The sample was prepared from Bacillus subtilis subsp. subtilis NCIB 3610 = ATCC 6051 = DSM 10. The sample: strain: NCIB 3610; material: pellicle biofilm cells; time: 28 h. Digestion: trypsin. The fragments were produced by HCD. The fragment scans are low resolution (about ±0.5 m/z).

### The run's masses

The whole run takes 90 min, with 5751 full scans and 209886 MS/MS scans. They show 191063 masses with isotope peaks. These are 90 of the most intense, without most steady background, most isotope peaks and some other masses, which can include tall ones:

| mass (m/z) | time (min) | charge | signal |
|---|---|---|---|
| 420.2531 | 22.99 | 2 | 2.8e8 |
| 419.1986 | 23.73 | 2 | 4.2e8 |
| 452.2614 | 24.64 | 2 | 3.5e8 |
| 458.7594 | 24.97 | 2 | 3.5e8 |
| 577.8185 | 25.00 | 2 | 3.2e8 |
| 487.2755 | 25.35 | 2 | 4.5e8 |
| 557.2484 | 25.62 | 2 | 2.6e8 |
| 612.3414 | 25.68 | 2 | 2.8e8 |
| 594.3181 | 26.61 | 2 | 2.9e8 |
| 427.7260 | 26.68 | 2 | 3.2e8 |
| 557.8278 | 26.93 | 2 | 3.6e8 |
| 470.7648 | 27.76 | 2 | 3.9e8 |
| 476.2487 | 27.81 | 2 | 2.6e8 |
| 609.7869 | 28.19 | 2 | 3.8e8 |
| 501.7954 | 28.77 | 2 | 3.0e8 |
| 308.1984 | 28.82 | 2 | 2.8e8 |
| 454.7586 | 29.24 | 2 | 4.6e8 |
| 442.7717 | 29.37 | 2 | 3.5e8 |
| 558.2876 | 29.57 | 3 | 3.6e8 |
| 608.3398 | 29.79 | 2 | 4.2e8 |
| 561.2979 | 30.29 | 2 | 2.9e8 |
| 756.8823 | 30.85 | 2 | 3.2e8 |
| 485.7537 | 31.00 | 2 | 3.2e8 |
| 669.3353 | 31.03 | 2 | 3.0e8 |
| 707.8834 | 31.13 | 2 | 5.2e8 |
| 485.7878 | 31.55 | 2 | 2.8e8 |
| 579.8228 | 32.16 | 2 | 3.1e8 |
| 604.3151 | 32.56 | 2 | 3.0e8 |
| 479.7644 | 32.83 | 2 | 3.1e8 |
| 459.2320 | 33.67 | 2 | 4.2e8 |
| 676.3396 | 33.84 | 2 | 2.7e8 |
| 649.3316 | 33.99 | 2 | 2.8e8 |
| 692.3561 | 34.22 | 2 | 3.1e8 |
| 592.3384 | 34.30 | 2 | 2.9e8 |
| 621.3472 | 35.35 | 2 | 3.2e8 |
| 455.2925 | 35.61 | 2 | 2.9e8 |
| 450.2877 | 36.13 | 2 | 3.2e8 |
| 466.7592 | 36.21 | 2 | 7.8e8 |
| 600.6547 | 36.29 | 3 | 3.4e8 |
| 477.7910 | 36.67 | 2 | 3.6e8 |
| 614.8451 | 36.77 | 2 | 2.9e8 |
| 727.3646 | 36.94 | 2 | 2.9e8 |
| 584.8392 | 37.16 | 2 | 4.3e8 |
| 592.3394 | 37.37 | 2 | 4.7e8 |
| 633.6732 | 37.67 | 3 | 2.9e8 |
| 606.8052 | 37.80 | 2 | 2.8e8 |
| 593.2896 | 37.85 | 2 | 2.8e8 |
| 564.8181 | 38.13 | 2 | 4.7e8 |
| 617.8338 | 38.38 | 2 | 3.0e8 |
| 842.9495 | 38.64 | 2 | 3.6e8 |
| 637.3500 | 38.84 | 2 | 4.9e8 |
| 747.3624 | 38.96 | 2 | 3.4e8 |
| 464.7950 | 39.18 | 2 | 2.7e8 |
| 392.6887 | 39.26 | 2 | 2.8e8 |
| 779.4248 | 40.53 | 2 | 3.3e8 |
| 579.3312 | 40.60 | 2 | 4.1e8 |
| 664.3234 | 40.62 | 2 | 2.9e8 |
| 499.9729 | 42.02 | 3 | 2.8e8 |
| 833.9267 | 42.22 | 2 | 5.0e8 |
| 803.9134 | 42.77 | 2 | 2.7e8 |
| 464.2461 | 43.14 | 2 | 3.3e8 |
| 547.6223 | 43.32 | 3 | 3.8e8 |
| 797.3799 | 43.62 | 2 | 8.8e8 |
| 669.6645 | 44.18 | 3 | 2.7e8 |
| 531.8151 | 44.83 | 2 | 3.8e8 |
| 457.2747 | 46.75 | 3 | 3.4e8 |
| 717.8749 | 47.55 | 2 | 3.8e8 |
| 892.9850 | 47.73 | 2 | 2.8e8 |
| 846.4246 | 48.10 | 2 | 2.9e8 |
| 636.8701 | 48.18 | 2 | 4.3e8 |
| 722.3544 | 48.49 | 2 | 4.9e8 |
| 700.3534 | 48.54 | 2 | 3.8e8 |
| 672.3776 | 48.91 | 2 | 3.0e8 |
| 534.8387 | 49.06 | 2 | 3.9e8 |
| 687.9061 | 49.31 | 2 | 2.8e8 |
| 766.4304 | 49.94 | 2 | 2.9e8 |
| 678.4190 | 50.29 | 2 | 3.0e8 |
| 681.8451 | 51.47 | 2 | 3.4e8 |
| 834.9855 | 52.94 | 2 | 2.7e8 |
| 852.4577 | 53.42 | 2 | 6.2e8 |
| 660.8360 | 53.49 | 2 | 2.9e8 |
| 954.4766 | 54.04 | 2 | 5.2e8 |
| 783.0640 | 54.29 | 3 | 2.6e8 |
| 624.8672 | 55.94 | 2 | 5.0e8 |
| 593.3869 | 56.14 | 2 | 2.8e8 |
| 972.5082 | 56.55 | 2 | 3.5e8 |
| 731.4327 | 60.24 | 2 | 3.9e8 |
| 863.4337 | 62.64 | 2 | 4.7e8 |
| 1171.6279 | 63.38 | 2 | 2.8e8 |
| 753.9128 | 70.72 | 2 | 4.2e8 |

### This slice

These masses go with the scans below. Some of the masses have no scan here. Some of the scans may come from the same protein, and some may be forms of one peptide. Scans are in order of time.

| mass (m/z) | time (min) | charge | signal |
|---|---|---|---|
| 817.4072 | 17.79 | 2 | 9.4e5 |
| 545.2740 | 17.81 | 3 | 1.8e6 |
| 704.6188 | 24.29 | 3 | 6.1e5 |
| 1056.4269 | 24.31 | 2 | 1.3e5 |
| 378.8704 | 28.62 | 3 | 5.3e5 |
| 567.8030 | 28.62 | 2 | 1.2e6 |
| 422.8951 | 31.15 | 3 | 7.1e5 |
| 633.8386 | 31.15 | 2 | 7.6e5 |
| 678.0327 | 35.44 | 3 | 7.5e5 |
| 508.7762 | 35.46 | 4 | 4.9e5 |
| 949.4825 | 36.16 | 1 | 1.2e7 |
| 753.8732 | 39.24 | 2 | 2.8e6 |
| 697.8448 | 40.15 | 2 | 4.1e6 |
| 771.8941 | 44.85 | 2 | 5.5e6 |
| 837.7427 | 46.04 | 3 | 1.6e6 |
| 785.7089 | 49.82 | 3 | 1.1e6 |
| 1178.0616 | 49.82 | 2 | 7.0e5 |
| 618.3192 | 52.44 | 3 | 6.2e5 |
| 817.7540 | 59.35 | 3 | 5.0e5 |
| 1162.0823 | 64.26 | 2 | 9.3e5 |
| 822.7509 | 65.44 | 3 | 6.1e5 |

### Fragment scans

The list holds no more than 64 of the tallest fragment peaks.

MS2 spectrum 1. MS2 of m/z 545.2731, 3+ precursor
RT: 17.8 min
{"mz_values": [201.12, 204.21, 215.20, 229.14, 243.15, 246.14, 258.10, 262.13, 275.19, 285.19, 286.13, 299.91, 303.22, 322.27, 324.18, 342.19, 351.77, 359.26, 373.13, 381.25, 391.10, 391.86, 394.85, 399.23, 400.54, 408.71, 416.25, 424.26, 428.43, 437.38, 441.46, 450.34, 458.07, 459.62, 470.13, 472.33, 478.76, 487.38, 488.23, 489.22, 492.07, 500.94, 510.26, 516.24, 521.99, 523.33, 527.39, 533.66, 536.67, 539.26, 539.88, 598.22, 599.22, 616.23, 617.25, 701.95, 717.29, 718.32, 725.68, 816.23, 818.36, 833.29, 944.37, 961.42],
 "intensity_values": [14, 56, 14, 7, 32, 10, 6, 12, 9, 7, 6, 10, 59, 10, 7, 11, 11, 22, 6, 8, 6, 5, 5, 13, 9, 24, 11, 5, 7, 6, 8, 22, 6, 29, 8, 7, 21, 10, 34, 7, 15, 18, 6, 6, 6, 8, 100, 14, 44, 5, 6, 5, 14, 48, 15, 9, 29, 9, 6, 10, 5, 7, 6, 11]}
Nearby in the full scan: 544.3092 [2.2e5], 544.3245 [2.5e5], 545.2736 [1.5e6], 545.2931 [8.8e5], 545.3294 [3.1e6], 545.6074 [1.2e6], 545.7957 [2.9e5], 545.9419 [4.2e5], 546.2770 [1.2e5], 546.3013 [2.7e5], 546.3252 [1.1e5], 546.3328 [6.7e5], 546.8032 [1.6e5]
Leading candidate: ALHHQDNTTQEIAR
Estimated probability: 0.99
From: N-(5'-phosphoribosyl)anthranilate isomerase (trpF, P20167)
Interpreted peaks:
y2 246.14
y3 359.26
y4 488.23
y5 616.23
y6 717.29
y7 818.36
b3 322.27
b6(2+) 351.77
b7 816.23
b7(2+) 408.71
b8(2+) 459.62
b13(3+) 487.38
y2-17 229.14
y3-17 342.19
y5-18 598.22
y5-17 599.22
b8-18(2+) 450.34
y4+i 489.22
y5+i 617.25
y6+i 718.32

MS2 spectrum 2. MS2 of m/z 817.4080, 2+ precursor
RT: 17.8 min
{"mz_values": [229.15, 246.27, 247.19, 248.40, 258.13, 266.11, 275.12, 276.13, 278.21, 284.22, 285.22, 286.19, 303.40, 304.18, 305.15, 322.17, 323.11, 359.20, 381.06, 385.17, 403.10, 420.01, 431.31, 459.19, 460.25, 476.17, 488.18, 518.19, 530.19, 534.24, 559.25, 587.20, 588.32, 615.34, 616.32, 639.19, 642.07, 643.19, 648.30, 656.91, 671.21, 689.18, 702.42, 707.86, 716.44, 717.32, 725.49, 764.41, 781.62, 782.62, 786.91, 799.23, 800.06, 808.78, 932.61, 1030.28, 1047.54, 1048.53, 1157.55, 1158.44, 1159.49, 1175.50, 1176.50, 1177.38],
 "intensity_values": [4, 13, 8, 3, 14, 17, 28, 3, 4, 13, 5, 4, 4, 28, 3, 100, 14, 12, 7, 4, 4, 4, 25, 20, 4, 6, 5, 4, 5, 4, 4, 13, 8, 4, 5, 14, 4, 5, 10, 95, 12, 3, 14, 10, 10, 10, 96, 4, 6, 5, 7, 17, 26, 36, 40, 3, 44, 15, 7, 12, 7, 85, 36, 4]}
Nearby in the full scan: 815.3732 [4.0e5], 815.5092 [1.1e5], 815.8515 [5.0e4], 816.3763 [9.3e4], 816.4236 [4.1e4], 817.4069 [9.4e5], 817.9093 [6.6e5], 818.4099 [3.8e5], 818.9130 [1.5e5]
Same neutral mass as scan 1, in a different charge state and at about the same time. Shared peaks include scan 1's b3, y2, y3, y4 and y5.
Leading candidate: ALHHQDNTTQEIAR
Estimated probability: 0.99
From: N-(5'-phosphoribosyl)anthranilate isomerase (trpF, P20167)
Interpreted peaks:
y2 246.27
y3 359.20
y4 488.18
y5 616.32
y8 932.61
y9 1047.54
y10 1175.50
y11(2+) 656.91
y12(2+) 725.49
b3 322.17
b4 459.19
b5 587.20
b6 702.42
y2-17 229.15
y10-18 1157.55
y10-17 1158.44
y12-18(2+) 716.44
b3-18 304.18
b7-17 799.23
a4 431.31
a5 559.25
prec-18(2+) 808.78
b4+i 460.25
y9+i 1048.53
y10-17+i 1159.49
y10+i 1176.50

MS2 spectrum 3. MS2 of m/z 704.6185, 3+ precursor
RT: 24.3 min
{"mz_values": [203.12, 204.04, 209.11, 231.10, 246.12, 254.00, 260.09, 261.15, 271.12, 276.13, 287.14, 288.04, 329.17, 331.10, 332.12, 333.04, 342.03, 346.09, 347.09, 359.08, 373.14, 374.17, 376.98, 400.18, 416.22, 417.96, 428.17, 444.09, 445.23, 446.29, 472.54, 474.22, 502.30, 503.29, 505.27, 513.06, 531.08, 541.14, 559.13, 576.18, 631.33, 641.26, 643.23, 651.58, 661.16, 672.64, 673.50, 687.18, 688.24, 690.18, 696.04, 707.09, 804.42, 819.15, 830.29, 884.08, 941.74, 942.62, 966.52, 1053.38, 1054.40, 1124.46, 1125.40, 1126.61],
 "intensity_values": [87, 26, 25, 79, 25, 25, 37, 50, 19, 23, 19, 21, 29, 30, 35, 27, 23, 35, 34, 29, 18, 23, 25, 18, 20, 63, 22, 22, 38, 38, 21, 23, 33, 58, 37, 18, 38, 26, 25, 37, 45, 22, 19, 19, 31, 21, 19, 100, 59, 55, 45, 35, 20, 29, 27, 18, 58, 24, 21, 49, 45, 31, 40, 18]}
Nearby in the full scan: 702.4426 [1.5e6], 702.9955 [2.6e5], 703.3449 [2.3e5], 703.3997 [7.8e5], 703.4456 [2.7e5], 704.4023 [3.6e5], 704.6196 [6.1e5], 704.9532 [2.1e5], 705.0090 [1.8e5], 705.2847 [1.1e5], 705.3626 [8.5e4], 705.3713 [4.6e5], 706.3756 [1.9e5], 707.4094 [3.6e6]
Leading candidate: TEDC(cam)SEEHASFENAQMAR
Estimated probability: 0.99
From: Rhomboid protease GluP (gluP, P54493)
Interpreted peaks:
y2 246.12
y3 376.98
y4 505.27
y5 576.18
y6 690.18
y7 819.15
y8 966.52
y9 1053.38
y10 1124.46
y11(2+) 631.33
y12(2+) 696.04
y15(2+) 884.08
y16(2+) 941.74
b2 231.10
b3 346.09
y3-18 359.08
y5-17 559.13
a2 203.12

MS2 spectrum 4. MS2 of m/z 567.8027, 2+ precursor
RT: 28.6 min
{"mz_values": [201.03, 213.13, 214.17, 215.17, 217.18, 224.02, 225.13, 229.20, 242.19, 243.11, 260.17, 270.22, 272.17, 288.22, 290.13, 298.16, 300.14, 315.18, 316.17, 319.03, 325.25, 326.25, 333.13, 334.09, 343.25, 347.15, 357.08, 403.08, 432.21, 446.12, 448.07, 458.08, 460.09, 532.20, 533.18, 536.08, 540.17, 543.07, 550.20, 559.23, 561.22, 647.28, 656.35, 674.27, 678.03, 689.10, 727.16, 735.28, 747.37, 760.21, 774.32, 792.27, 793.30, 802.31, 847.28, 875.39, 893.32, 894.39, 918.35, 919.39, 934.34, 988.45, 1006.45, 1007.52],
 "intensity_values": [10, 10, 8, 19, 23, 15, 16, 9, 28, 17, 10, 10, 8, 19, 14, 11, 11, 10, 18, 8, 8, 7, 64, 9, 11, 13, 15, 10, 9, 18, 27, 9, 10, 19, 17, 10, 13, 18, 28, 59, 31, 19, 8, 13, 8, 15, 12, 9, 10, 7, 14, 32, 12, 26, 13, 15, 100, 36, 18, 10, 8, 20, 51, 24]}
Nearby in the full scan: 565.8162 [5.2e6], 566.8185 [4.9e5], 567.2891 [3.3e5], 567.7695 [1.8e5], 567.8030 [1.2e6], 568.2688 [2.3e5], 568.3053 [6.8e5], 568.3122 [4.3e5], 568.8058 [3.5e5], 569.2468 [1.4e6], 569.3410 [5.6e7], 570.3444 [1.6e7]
Leading candidate: KLTGC(cam)EIWK
Estimated probability: 0.99
From: N-(5'-phosphoribosyl)anthranilate isomerase (trpF, P20167)
Interpreted peaks:
y2 333.13
y3 446.12
y4(2+) 288.22
y5 735.28
y6 792.27
y7 893.32
y8 1006.45
b2 242.19
b3 343.25
b7 802.31
b8 988.45
b2-18 224.02
b2-17 225.13
b3-18 325.25
a3 315.18
y6-18 or a7 774.32
y6+i 793.30
y7+i 894.39
y8+i 1007.52

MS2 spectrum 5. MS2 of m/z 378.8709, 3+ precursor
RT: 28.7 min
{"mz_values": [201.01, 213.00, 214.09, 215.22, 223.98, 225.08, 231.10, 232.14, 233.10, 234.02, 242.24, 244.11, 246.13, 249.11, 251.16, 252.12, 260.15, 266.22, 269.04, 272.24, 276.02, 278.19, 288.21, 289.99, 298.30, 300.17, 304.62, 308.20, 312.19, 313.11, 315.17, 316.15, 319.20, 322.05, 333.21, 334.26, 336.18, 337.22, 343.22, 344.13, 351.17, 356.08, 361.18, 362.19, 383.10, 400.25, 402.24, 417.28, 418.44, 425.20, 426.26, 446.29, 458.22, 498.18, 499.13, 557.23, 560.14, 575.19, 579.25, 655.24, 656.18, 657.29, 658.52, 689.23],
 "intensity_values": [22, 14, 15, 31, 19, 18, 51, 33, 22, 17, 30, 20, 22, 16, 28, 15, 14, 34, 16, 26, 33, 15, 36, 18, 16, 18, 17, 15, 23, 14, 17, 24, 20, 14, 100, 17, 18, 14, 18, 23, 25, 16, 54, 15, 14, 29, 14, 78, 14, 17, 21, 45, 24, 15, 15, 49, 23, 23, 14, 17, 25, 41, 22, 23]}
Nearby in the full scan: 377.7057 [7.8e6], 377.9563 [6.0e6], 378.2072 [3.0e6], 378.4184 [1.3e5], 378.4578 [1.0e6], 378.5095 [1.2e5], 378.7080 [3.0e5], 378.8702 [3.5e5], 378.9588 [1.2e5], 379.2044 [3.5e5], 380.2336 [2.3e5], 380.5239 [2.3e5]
Same neutral mass as scan 4, at another charge and at about the same time. Shared peaks include scan 4's b2, b3, y2, y3 and y4(2+).
Leading candidate: KLTGC(cam)EIWK
Estimated probability: 0.98
From: N-(5'-phosphoribosyl)anthranilate isomerase (trpF, P20167)
Interpreted peaks:
y2 333.21
y3 446.29
y4 575.19
y4(2+) 288.21
b2 242.24
b3 343.22
b4 400.25
b5 560.14
b6 689.23
a3 or y2-18 315.17

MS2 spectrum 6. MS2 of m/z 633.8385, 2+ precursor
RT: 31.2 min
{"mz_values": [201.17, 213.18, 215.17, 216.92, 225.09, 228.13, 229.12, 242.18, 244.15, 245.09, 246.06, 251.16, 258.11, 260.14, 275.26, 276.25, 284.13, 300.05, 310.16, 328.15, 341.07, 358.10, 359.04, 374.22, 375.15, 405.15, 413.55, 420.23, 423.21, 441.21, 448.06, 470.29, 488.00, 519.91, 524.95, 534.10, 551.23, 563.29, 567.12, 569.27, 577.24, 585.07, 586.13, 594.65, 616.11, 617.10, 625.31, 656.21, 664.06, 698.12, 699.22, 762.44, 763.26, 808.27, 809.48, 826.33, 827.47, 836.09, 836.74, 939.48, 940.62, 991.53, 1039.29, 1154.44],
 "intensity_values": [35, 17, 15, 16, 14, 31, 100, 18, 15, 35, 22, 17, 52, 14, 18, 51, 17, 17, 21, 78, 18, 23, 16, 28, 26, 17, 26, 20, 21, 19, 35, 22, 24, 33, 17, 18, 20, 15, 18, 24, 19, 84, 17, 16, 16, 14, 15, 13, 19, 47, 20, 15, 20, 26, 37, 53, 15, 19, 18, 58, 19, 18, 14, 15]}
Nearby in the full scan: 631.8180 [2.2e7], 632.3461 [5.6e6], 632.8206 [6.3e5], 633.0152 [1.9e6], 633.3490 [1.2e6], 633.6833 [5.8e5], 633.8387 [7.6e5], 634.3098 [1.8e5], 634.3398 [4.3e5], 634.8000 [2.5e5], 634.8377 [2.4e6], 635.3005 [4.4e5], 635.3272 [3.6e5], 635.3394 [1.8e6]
Leading candidate: LDVIQLHGDEK
Estimated probability: 0.99
From: N-(5'-phosphoribosyl)anthranilate isomerase (trpF, P20167)
Interpreted peaks:
y2 276.25
y4 448.06
y5 585.07
y6 698.12
y7 826.33
y8 939.48
y8(2+) 470.29
y9(2+) 519.91
y10(2+) 577.24
b2 229.12
b3 328.15
b4 441.21
b5 569.27
b9 991.53
b3-18 310.16
b4-18 423.21
b5-18 551.23
a2 201.17
a3 300.05
y5+i 586.13
y6+i 699.22
y7+i 827.47
y8+i 940.62

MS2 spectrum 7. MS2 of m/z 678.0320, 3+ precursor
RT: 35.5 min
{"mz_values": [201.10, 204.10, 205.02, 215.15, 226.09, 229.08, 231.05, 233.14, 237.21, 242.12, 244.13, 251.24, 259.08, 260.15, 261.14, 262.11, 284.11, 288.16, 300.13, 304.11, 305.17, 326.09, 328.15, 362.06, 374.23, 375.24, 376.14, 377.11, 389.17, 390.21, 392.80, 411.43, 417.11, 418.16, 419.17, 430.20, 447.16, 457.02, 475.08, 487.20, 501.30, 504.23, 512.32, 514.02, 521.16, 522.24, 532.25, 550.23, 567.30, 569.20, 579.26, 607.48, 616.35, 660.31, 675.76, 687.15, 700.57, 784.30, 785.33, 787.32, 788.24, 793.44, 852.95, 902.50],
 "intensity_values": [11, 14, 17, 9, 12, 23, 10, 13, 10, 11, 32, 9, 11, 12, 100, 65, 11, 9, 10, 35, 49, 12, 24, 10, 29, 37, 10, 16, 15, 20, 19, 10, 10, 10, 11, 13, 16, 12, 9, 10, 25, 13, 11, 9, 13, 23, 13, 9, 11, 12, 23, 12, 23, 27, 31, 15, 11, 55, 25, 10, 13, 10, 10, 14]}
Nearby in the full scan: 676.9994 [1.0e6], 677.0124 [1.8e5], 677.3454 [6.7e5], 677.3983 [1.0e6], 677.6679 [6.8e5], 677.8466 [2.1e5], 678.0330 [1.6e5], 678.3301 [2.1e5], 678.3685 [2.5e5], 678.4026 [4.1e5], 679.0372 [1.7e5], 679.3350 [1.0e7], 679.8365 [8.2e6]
Compared with scan 6, this peptide measures about 765.41 Da heavier. The peaks in common include that scan's b2 and b3. Moved by the same mass, divided by the ion's charge: that scan's y8(2+) to 852.95 (y16(2+) here), y9(2+) to 902.50 (y17(2+) here).
Leading candidate: LDVIQLHGDEKPADAAALR
Estimated probability: 0.99
From: N-(5'-phosphoribosyl)anthranilate isomerase (trpF, P20167)
Interpreted peaks:
y2 288.16
y4 430.20
y5 501.30
y5(2+) 251.24
y6 616.35
y8 784.30
y8(2+) 392.80
y9(2+) 457.02
y9(3+) 305.17
y10(2+) 521.16
y11(2+) 579.26
y12(2+) 607.48
y13(2+) 675.76
y16(2+) 852.95
y17(2+) 902.50
b2 229.08
b3 328.15
a2 201.10
a3 300.13
b5 or y16(3+) 569.20
y8+i 785.33

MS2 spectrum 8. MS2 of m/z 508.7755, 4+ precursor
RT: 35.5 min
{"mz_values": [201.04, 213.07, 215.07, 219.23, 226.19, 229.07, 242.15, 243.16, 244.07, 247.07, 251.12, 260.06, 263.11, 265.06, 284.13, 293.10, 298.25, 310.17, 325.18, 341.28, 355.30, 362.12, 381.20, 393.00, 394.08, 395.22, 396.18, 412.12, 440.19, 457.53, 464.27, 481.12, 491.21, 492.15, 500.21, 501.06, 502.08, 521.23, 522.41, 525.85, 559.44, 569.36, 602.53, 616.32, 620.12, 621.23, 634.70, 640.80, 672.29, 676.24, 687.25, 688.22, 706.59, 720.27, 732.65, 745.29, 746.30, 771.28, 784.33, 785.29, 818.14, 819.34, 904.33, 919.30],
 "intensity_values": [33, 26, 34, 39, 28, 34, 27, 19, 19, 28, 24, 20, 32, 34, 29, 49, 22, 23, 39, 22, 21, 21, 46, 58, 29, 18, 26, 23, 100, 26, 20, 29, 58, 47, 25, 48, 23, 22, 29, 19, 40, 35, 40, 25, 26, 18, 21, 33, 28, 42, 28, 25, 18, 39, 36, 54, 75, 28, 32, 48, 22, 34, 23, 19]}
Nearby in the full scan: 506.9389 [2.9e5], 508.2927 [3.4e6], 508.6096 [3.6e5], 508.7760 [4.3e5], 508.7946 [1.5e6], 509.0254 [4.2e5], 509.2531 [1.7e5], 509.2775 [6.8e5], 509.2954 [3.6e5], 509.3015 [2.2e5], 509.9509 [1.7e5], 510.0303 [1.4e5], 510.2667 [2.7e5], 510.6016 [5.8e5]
Same neutral mass as scan 7, in a different charge state and at about the same time. Shared peaks include scan 7's b2, y5, y5(2+), y6, y8, y10(2+) and y13(2+).
Leading candidate: LDVIQLHGDEKPADAAALR
Estimated probability: 0.99
From: N-(5'-phosphoribosyl)anthranilate isomerase (trpF, P20167)
Interpreted peaks:
y5 501.06
y5(2+) 251.12
y6 616.32
y7 687.25
y8 784.33
y10(2+) 521.23
y13(2+) 676.24
y14(2+) 732.65
b2 229.07
b5 569.36
b7 819.34
y4-18 412.12
b3-18 310.17
a2 201.04

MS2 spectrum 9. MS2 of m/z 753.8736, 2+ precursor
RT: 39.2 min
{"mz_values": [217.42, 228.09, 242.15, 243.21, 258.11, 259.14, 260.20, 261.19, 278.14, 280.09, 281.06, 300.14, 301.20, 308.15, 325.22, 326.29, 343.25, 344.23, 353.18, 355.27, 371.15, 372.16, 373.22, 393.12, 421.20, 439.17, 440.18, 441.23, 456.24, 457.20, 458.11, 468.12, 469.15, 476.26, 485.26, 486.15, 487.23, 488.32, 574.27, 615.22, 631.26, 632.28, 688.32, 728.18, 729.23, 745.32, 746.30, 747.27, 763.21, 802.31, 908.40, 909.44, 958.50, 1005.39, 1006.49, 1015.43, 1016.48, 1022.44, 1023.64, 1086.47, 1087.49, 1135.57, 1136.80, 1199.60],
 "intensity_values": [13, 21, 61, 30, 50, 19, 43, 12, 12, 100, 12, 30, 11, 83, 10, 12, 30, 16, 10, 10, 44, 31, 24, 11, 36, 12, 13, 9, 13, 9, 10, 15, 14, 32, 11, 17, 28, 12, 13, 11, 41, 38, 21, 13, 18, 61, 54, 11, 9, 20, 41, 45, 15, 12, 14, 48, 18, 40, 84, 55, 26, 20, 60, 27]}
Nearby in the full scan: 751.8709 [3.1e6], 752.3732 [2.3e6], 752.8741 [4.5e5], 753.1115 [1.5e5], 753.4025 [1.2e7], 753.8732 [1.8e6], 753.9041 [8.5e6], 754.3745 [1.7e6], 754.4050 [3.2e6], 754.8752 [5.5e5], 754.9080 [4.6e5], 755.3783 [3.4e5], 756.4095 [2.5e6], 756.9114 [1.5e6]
Leading candidate: C(cam)FIAGGVNPDSITR
Estimated probability: 0.99
From: N-(5'-phosphoribosyl)anthranilate isomerase (trpF, P20167)
Interpreted peaks:
y4 476.26
y6 688.32
y9 958.50
y10 1015.43
y11 1086.47
y12 1199.60
b2 308.15
b3 421.20
y5-17 574.27
a2 280.09
a3 393.12
y7 or b8-17 802.31
prec-18(2+) 745.32
y10+i 1016.48
y11+i 1087.49

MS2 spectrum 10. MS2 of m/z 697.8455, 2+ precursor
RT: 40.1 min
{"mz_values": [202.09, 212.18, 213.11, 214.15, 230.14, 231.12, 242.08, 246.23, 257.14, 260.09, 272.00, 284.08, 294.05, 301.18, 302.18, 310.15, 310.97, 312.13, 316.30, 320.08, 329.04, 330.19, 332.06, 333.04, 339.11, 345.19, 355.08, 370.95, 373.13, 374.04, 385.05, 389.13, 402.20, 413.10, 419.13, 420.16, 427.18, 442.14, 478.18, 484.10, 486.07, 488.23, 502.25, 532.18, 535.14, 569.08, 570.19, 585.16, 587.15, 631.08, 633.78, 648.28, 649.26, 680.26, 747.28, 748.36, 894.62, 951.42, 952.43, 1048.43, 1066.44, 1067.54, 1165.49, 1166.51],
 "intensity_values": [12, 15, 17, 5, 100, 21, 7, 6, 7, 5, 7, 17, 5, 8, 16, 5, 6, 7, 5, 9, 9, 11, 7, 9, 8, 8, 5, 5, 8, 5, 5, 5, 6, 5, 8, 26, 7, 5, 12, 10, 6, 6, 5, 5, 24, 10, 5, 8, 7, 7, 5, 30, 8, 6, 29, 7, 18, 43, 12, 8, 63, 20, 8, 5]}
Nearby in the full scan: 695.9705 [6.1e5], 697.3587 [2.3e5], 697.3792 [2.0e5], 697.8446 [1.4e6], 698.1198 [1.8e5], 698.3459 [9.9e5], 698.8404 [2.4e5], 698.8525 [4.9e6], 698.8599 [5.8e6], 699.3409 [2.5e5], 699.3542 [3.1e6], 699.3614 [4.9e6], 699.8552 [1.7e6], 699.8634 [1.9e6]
Leading candidate: DNVDGFVIDSSVK
Estimated probability: 0.99
From: N-(5'-phosphoribosyl)anthranilate isomerase (trpF, P20167)
Interpreted peaks:
y2 246.23
y3 333.04
y4 420.16
y5 535.14
y6 648.28
y9 951.42
y10 1066.44
y11 1165.49
b2 230.14
b3 329.04
y4-18 402.20
y10-18 1048.43
b2-17 213.11
b3-18 310.97
b3-17 312.13
b4-17 427.18
b5-17 484.10
a2 202.09
a3 301.18
b7 or y7 747.28
y6+i 649.26
y9+i 952.43
y10+i 1067.54
y11+i 1166.51

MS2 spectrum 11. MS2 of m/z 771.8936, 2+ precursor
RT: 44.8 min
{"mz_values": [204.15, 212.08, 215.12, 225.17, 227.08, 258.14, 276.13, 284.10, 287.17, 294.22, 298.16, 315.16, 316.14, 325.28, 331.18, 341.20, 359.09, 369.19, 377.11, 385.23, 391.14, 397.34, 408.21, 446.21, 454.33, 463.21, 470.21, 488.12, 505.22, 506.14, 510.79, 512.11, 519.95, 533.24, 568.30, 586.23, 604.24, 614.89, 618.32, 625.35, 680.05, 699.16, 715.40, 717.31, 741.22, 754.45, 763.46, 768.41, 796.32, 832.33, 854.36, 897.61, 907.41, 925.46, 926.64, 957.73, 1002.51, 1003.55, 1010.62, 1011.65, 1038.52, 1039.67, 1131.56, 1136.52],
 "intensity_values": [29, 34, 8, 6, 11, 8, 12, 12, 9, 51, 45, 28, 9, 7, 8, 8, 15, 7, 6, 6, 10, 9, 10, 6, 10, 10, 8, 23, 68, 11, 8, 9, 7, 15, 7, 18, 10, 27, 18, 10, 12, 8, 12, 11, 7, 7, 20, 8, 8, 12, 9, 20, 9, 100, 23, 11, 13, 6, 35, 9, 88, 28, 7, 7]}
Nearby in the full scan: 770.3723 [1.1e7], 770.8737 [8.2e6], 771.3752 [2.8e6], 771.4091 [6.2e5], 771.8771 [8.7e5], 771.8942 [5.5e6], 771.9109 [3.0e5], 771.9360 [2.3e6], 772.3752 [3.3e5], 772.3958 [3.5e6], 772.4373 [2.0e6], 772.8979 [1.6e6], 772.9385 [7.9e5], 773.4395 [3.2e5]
Leading candidate: WQPEGIDLASGIEK
Estimated probability: 0.99
From: N-(5'-phosphoribosyl)anthranilate isomerase (trpF, P20167)
Interpreted peaks:
y2 276.13
y4 446.21
y5 533.24
y6 604.24
y7 717.31
y7(2+) 359.09
y8 832.33
y10 1002.51
y11 1131.56
y12(2+) 614.89
b2 315.16
b9 1010.62
y2-18 258.14
y6-18 586.23
b2-17 298.16
b11-18 1136.52
a2 287.17
y10+i 1003.55
b9+i 1011.65

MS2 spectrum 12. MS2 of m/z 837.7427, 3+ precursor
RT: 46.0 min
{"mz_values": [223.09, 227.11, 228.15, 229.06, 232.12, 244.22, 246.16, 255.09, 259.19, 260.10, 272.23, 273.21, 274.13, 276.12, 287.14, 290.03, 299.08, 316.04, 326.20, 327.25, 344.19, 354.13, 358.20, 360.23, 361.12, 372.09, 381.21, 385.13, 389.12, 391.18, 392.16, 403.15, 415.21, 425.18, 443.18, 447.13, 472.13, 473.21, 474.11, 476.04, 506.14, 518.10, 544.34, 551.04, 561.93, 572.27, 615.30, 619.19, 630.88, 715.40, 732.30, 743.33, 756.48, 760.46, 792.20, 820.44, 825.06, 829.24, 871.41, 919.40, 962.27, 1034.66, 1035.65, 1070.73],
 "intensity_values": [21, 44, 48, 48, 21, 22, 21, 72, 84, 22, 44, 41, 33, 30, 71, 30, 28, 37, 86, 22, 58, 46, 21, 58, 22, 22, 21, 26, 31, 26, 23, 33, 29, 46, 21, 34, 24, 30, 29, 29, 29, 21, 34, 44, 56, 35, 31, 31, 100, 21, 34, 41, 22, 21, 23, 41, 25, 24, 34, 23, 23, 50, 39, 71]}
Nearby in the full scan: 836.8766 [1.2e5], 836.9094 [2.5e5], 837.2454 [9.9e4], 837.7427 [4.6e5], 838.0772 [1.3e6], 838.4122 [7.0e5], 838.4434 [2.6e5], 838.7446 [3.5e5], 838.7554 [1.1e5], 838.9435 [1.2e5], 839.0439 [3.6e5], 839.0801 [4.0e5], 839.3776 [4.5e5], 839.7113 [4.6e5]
Leading candidate: GGTGVAFSWEC(cam)VPEYQQAAIGKR
Estimated probability: 0.99
From: N-(5'-phosphoribosyl)anthranilate isomerase (trpF, P20167)
Interpreted peaks:
y3 360.23
y4 473.21
y5 544.34
y6 615.30
y7 743.33
y8 871.41
y9 1034.66
y9(2+) 518.10
y11(2+) 630.88
y13(2+) 760.46
y14(2+) 825.06
y18(2+) 1070.73
b5 372.09
b6 443.18
y9+i 1035.65

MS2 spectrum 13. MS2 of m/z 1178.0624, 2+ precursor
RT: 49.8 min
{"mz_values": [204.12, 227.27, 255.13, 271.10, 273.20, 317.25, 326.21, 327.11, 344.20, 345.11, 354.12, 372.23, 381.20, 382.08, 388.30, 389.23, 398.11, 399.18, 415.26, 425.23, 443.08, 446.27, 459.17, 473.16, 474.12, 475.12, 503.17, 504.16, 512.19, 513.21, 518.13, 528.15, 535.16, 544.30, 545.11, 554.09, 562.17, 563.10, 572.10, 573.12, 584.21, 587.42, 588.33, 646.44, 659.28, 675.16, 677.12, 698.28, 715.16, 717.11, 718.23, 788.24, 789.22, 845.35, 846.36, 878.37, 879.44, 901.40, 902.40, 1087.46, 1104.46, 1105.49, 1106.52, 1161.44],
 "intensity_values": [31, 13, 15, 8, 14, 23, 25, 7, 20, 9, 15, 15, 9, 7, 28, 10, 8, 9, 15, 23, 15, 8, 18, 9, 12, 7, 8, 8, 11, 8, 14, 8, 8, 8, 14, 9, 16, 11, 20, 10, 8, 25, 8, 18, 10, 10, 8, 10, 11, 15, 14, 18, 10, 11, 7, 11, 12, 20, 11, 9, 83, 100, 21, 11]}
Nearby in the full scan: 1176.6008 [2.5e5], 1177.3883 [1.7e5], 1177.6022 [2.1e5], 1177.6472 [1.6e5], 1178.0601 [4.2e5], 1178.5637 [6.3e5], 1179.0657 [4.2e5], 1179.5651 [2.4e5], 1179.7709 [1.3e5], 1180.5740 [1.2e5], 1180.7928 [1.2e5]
Compared with scan 12, the neutral mass is about 156.10 Da lighter. Shared peaks include that scan's b5. Moved by the same mass: that scan's y3 to 204.12 (y2 here), y4 to 317.25 (y3 here), y5 to 388.30 (y4 here), y6 to 459.17 (y5 here), y7 to 587.42 (y6 here).
Leading candidate: GGTGVAFSWEC(cam)VPEYQQAAIGK
Estimated probability: 0.99
From: N-(5'-phosphoribosyl)anthranilate isomerase (trpF, P20167)
Interpreted peaks:
y2 204.12
y3 317.25
y4 388.30
y5 459.17
y6 587.42
y8 878.37
y10 1104.46
b4 273.20
b5 372.23
b4-18 255.13
b5-18 354.12
b6-18 425.23
b8-18 659.28
b9-18 845.35
a5 344.20
a6 415.26
y4+i 389.23
y6+i 588.33

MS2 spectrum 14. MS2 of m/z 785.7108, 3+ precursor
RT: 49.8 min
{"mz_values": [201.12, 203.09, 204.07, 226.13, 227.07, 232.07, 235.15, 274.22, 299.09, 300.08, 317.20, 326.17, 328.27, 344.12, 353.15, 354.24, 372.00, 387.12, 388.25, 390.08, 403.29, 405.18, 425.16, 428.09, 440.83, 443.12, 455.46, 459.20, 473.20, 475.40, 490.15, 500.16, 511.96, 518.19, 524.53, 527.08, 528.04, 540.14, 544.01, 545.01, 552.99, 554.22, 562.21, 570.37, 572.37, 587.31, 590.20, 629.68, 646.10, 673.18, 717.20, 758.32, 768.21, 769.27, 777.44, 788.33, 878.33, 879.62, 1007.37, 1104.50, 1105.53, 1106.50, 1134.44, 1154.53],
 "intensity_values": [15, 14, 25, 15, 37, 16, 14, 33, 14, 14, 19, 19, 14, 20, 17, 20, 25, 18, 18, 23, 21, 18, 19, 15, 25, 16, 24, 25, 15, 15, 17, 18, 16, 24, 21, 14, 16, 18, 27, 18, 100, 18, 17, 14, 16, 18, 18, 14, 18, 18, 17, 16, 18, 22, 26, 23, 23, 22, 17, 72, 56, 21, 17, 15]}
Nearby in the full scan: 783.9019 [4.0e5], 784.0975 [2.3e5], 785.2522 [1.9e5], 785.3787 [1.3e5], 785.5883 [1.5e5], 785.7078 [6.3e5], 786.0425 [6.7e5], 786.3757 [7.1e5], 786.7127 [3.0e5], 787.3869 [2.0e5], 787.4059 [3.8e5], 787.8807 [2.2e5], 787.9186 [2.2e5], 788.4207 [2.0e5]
The same neutral mass as scan 13, at another charge and at about the same time. Recurring here: that scan's y2, y3, y5, y6, y8 and y10.
Leading candidate: GGTGVAFSWEC(cam)VPEYQQAAIGK
Estimated probability: 0.99
From: N-(5'-phosphoribosyl)anthranilate isomerase (trpF, P20167)
Interpreted peaks:
y2 204.07
y3 317.20
y5 459.20
y6 587.31
y8 878.33
y9 1007.37
y10 1104.50
y10(2+) 552.99
b6 443.12
b7 590.20
y3-18 299.09
y3-17 300.08
b6-18 425.16
b11-18 1134.44
a5 344.12
a7 562.21
y10+i 1105.53

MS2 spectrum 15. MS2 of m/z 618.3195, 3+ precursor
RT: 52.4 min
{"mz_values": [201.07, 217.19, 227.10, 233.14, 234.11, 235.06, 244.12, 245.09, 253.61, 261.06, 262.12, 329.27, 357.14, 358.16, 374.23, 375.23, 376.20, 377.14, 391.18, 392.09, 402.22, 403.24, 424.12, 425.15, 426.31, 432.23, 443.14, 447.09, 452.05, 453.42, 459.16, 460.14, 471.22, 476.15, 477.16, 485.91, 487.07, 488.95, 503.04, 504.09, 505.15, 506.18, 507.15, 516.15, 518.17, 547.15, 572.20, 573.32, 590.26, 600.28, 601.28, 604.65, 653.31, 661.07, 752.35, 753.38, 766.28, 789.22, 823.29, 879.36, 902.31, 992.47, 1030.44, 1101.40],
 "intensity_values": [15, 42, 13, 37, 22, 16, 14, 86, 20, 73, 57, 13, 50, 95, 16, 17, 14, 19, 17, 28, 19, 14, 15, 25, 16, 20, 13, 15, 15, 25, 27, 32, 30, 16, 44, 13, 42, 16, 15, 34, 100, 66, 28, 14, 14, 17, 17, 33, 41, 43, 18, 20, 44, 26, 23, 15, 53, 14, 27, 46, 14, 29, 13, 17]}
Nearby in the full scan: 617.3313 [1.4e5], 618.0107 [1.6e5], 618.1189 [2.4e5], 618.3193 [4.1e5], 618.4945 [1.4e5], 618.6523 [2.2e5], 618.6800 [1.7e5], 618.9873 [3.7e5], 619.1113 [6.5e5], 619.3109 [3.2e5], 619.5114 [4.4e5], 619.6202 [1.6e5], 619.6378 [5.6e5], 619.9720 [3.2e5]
Leading candidate: GTMLRDDLQAVFPSFR
Estimated probability: 0.99
From: Rhomboid protease GluP (gluP, P54493)
Interpreted peaks:
y4(2+) 253.61
y5 653.31
y6 752.35
y7 823.29
y8(2+) 476.15
y10(2+) 590.26
b7 789.22
b8 902.31
b8(2+) 452.05
b9 1030.44
b10 1101.40
b14(2+) 766.28
y3-18 391.18
y3-17 392.09
b9(2+) or y13-18(3+) 516.15

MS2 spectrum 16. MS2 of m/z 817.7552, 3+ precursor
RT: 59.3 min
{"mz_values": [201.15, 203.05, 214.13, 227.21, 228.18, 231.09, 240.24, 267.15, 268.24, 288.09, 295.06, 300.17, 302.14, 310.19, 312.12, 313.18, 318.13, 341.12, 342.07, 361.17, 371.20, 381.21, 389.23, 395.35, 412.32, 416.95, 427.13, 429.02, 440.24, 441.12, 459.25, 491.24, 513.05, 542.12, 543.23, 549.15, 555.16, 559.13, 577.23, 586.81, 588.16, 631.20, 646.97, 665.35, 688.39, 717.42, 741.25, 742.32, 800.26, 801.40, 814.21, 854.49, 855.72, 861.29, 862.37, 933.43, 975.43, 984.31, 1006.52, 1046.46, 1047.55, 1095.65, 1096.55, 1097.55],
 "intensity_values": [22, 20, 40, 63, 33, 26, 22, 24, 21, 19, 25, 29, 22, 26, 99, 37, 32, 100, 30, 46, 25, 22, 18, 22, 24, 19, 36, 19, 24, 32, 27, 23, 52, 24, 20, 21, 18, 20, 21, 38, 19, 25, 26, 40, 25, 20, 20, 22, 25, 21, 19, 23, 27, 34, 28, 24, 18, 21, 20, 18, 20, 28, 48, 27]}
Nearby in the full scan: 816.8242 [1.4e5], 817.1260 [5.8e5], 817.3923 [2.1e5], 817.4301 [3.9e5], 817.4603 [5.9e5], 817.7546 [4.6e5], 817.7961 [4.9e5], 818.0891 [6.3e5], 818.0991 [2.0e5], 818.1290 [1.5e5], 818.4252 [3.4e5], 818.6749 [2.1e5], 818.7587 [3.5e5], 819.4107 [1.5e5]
Leading candidate: LLNVFFSTEAPVDDWEEIAKK
Estimated probability: 0.90
From: Rhomboid protease GluP (gluP, P54493)
Interpreted peaks:
y4 459.25
y5 588.16
y11(2+) 665.35
y16(2+) 933.43
y17(2+) 1006.52
b2 227.21
b3 341.12
b4 440.24
y4-18 441.12
y6 or b13(2+) 717.42

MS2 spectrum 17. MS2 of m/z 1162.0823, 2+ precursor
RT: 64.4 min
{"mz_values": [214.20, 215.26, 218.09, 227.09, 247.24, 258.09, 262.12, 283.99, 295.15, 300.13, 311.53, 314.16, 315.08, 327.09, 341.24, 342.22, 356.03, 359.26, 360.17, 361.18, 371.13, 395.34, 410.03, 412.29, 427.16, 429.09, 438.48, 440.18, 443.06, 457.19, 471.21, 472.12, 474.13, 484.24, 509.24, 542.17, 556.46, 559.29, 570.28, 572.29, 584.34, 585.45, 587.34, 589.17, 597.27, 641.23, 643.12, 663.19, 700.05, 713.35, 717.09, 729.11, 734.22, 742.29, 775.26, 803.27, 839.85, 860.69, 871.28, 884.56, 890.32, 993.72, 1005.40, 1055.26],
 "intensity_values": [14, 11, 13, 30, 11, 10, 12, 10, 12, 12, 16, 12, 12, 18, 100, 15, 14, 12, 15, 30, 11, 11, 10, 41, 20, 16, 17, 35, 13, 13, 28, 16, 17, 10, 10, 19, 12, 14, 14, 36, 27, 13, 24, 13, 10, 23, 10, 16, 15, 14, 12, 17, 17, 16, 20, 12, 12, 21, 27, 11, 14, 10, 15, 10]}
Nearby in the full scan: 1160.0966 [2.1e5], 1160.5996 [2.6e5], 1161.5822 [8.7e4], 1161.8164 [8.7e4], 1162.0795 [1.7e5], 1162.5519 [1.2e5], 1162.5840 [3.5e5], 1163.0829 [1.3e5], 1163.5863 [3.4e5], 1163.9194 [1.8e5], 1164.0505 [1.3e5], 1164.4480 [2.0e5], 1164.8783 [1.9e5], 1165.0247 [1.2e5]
Relative to scan 16, this peptide measures about 128.09 Da lighter. The peaks in common include scan 16's b2, b3 and b4.
Leading candidate: LLNVFFSTEAPVDDWEEIAK
Estimated probability: 0.99
From: Rhomboid protease GluP (gluP, P54493)
Interpreted peaks:
y2 218.09
y5 589.17
y6 775.26
y7 890.32
y8 1005.40
b2 227.09
b3 341.24
b4 440.18
b5 587.34
b6 734.22
y3-17 314.16
y5-17 572.29
b5-17 570.28
b7-18 803.27
a4 412.29
a5 559.29

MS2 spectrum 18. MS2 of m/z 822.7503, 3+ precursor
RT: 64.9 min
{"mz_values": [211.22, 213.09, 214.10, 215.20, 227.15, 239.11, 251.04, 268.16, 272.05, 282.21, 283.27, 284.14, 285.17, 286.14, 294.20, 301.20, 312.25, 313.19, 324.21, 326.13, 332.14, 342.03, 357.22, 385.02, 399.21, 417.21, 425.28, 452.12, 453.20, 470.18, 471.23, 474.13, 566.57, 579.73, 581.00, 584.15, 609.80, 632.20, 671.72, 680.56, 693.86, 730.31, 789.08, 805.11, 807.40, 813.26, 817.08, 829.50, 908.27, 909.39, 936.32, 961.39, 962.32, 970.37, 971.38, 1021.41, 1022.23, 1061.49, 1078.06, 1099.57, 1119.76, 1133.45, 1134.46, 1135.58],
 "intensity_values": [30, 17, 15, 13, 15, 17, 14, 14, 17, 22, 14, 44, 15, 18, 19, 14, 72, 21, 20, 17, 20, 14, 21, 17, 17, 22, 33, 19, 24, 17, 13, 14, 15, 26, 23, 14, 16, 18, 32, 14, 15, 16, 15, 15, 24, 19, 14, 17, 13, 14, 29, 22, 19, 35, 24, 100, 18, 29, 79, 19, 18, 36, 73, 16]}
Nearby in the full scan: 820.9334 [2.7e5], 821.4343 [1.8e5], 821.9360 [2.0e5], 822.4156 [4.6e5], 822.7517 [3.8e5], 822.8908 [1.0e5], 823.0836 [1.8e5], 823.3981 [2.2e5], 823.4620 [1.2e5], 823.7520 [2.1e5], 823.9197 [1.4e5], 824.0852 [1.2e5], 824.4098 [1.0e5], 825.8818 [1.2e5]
Leading candidate: no reliable match

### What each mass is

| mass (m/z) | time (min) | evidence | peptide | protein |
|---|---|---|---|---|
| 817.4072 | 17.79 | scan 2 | ALHHQDNTTQEIAR | trpF |
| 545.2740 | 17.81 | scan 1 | ALHHQDNTTQEIAR | trpF |
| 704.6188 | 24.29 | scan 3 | TEDC(cam)SEEHASFENAQMAR | gluP |
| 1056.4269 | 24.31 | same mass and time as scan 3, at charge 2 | TEDC(cam)SEEHASFENAQMAR | gluP |
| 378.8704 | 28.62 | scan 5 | KLTGC(cam)EIWK | trpF |
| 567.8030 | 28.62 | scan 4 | KLTGC(cam)EIWK | trpF |
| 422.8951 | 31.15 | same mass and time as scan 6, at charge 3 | LDVIQLHGDEK | trpF |
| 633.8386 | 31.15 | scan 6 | LDVIQLHGDEK | trpF |
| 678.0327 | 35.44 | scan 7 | LDVIQLHGDEKPADAAALR | trpF |
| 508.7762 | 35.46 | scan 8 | LDVIQLHGDEKPADAAALR | trpF |
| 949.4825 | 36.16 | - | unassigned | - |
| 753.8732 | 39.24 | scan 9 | C(cam)FIAGGVNPDSITR | trpF |
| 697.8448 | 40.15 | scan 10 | DNVDGFVIDSSVK | trpF |
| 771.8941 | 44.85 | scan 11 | WQPEGIDLASGIEK | trpF |
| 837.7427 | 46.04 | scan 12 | GGTGVAFSWEC(cam)VPEYQQAAIGKR | trpF |
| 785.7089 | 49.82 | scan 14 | GGTGVAFSWEC(cam)VPEYQQAAIGK | trpF |
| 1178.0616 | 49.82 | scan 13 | GGTGVAFSWEC(cam)VPEYQQAAIGK | trpF |
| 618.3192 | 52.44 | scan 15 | GTMLRDDLQAVFPSFR | gluP |
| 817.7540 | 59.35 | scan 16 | LLNVFFSTEAPVDDWEEIAKK | gluP |
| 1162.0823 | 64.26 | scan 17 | LLNVFFSTEAPVDDWEEIAK | gluP |
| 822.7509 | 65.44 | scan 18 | unassigned | - |

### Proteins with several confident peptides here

- Scans 1, 2, 4, 5, 6, 7, 8, 9, 10, 11, 12, 13 and 14: 9 peptides of N-(5'-phosphoribosyl)anthranilate isomerase (trpF, P20167). These scans cover residues 78-119, 122-134, 138-174 and 178-191 of its 215 residues.
- Scans 3, 15, 16 and 17: 4 peptides of Rhomboid protease GluP (gluP, P54493). These scans cover residues 82-102 and 118-151 of its 507 residues.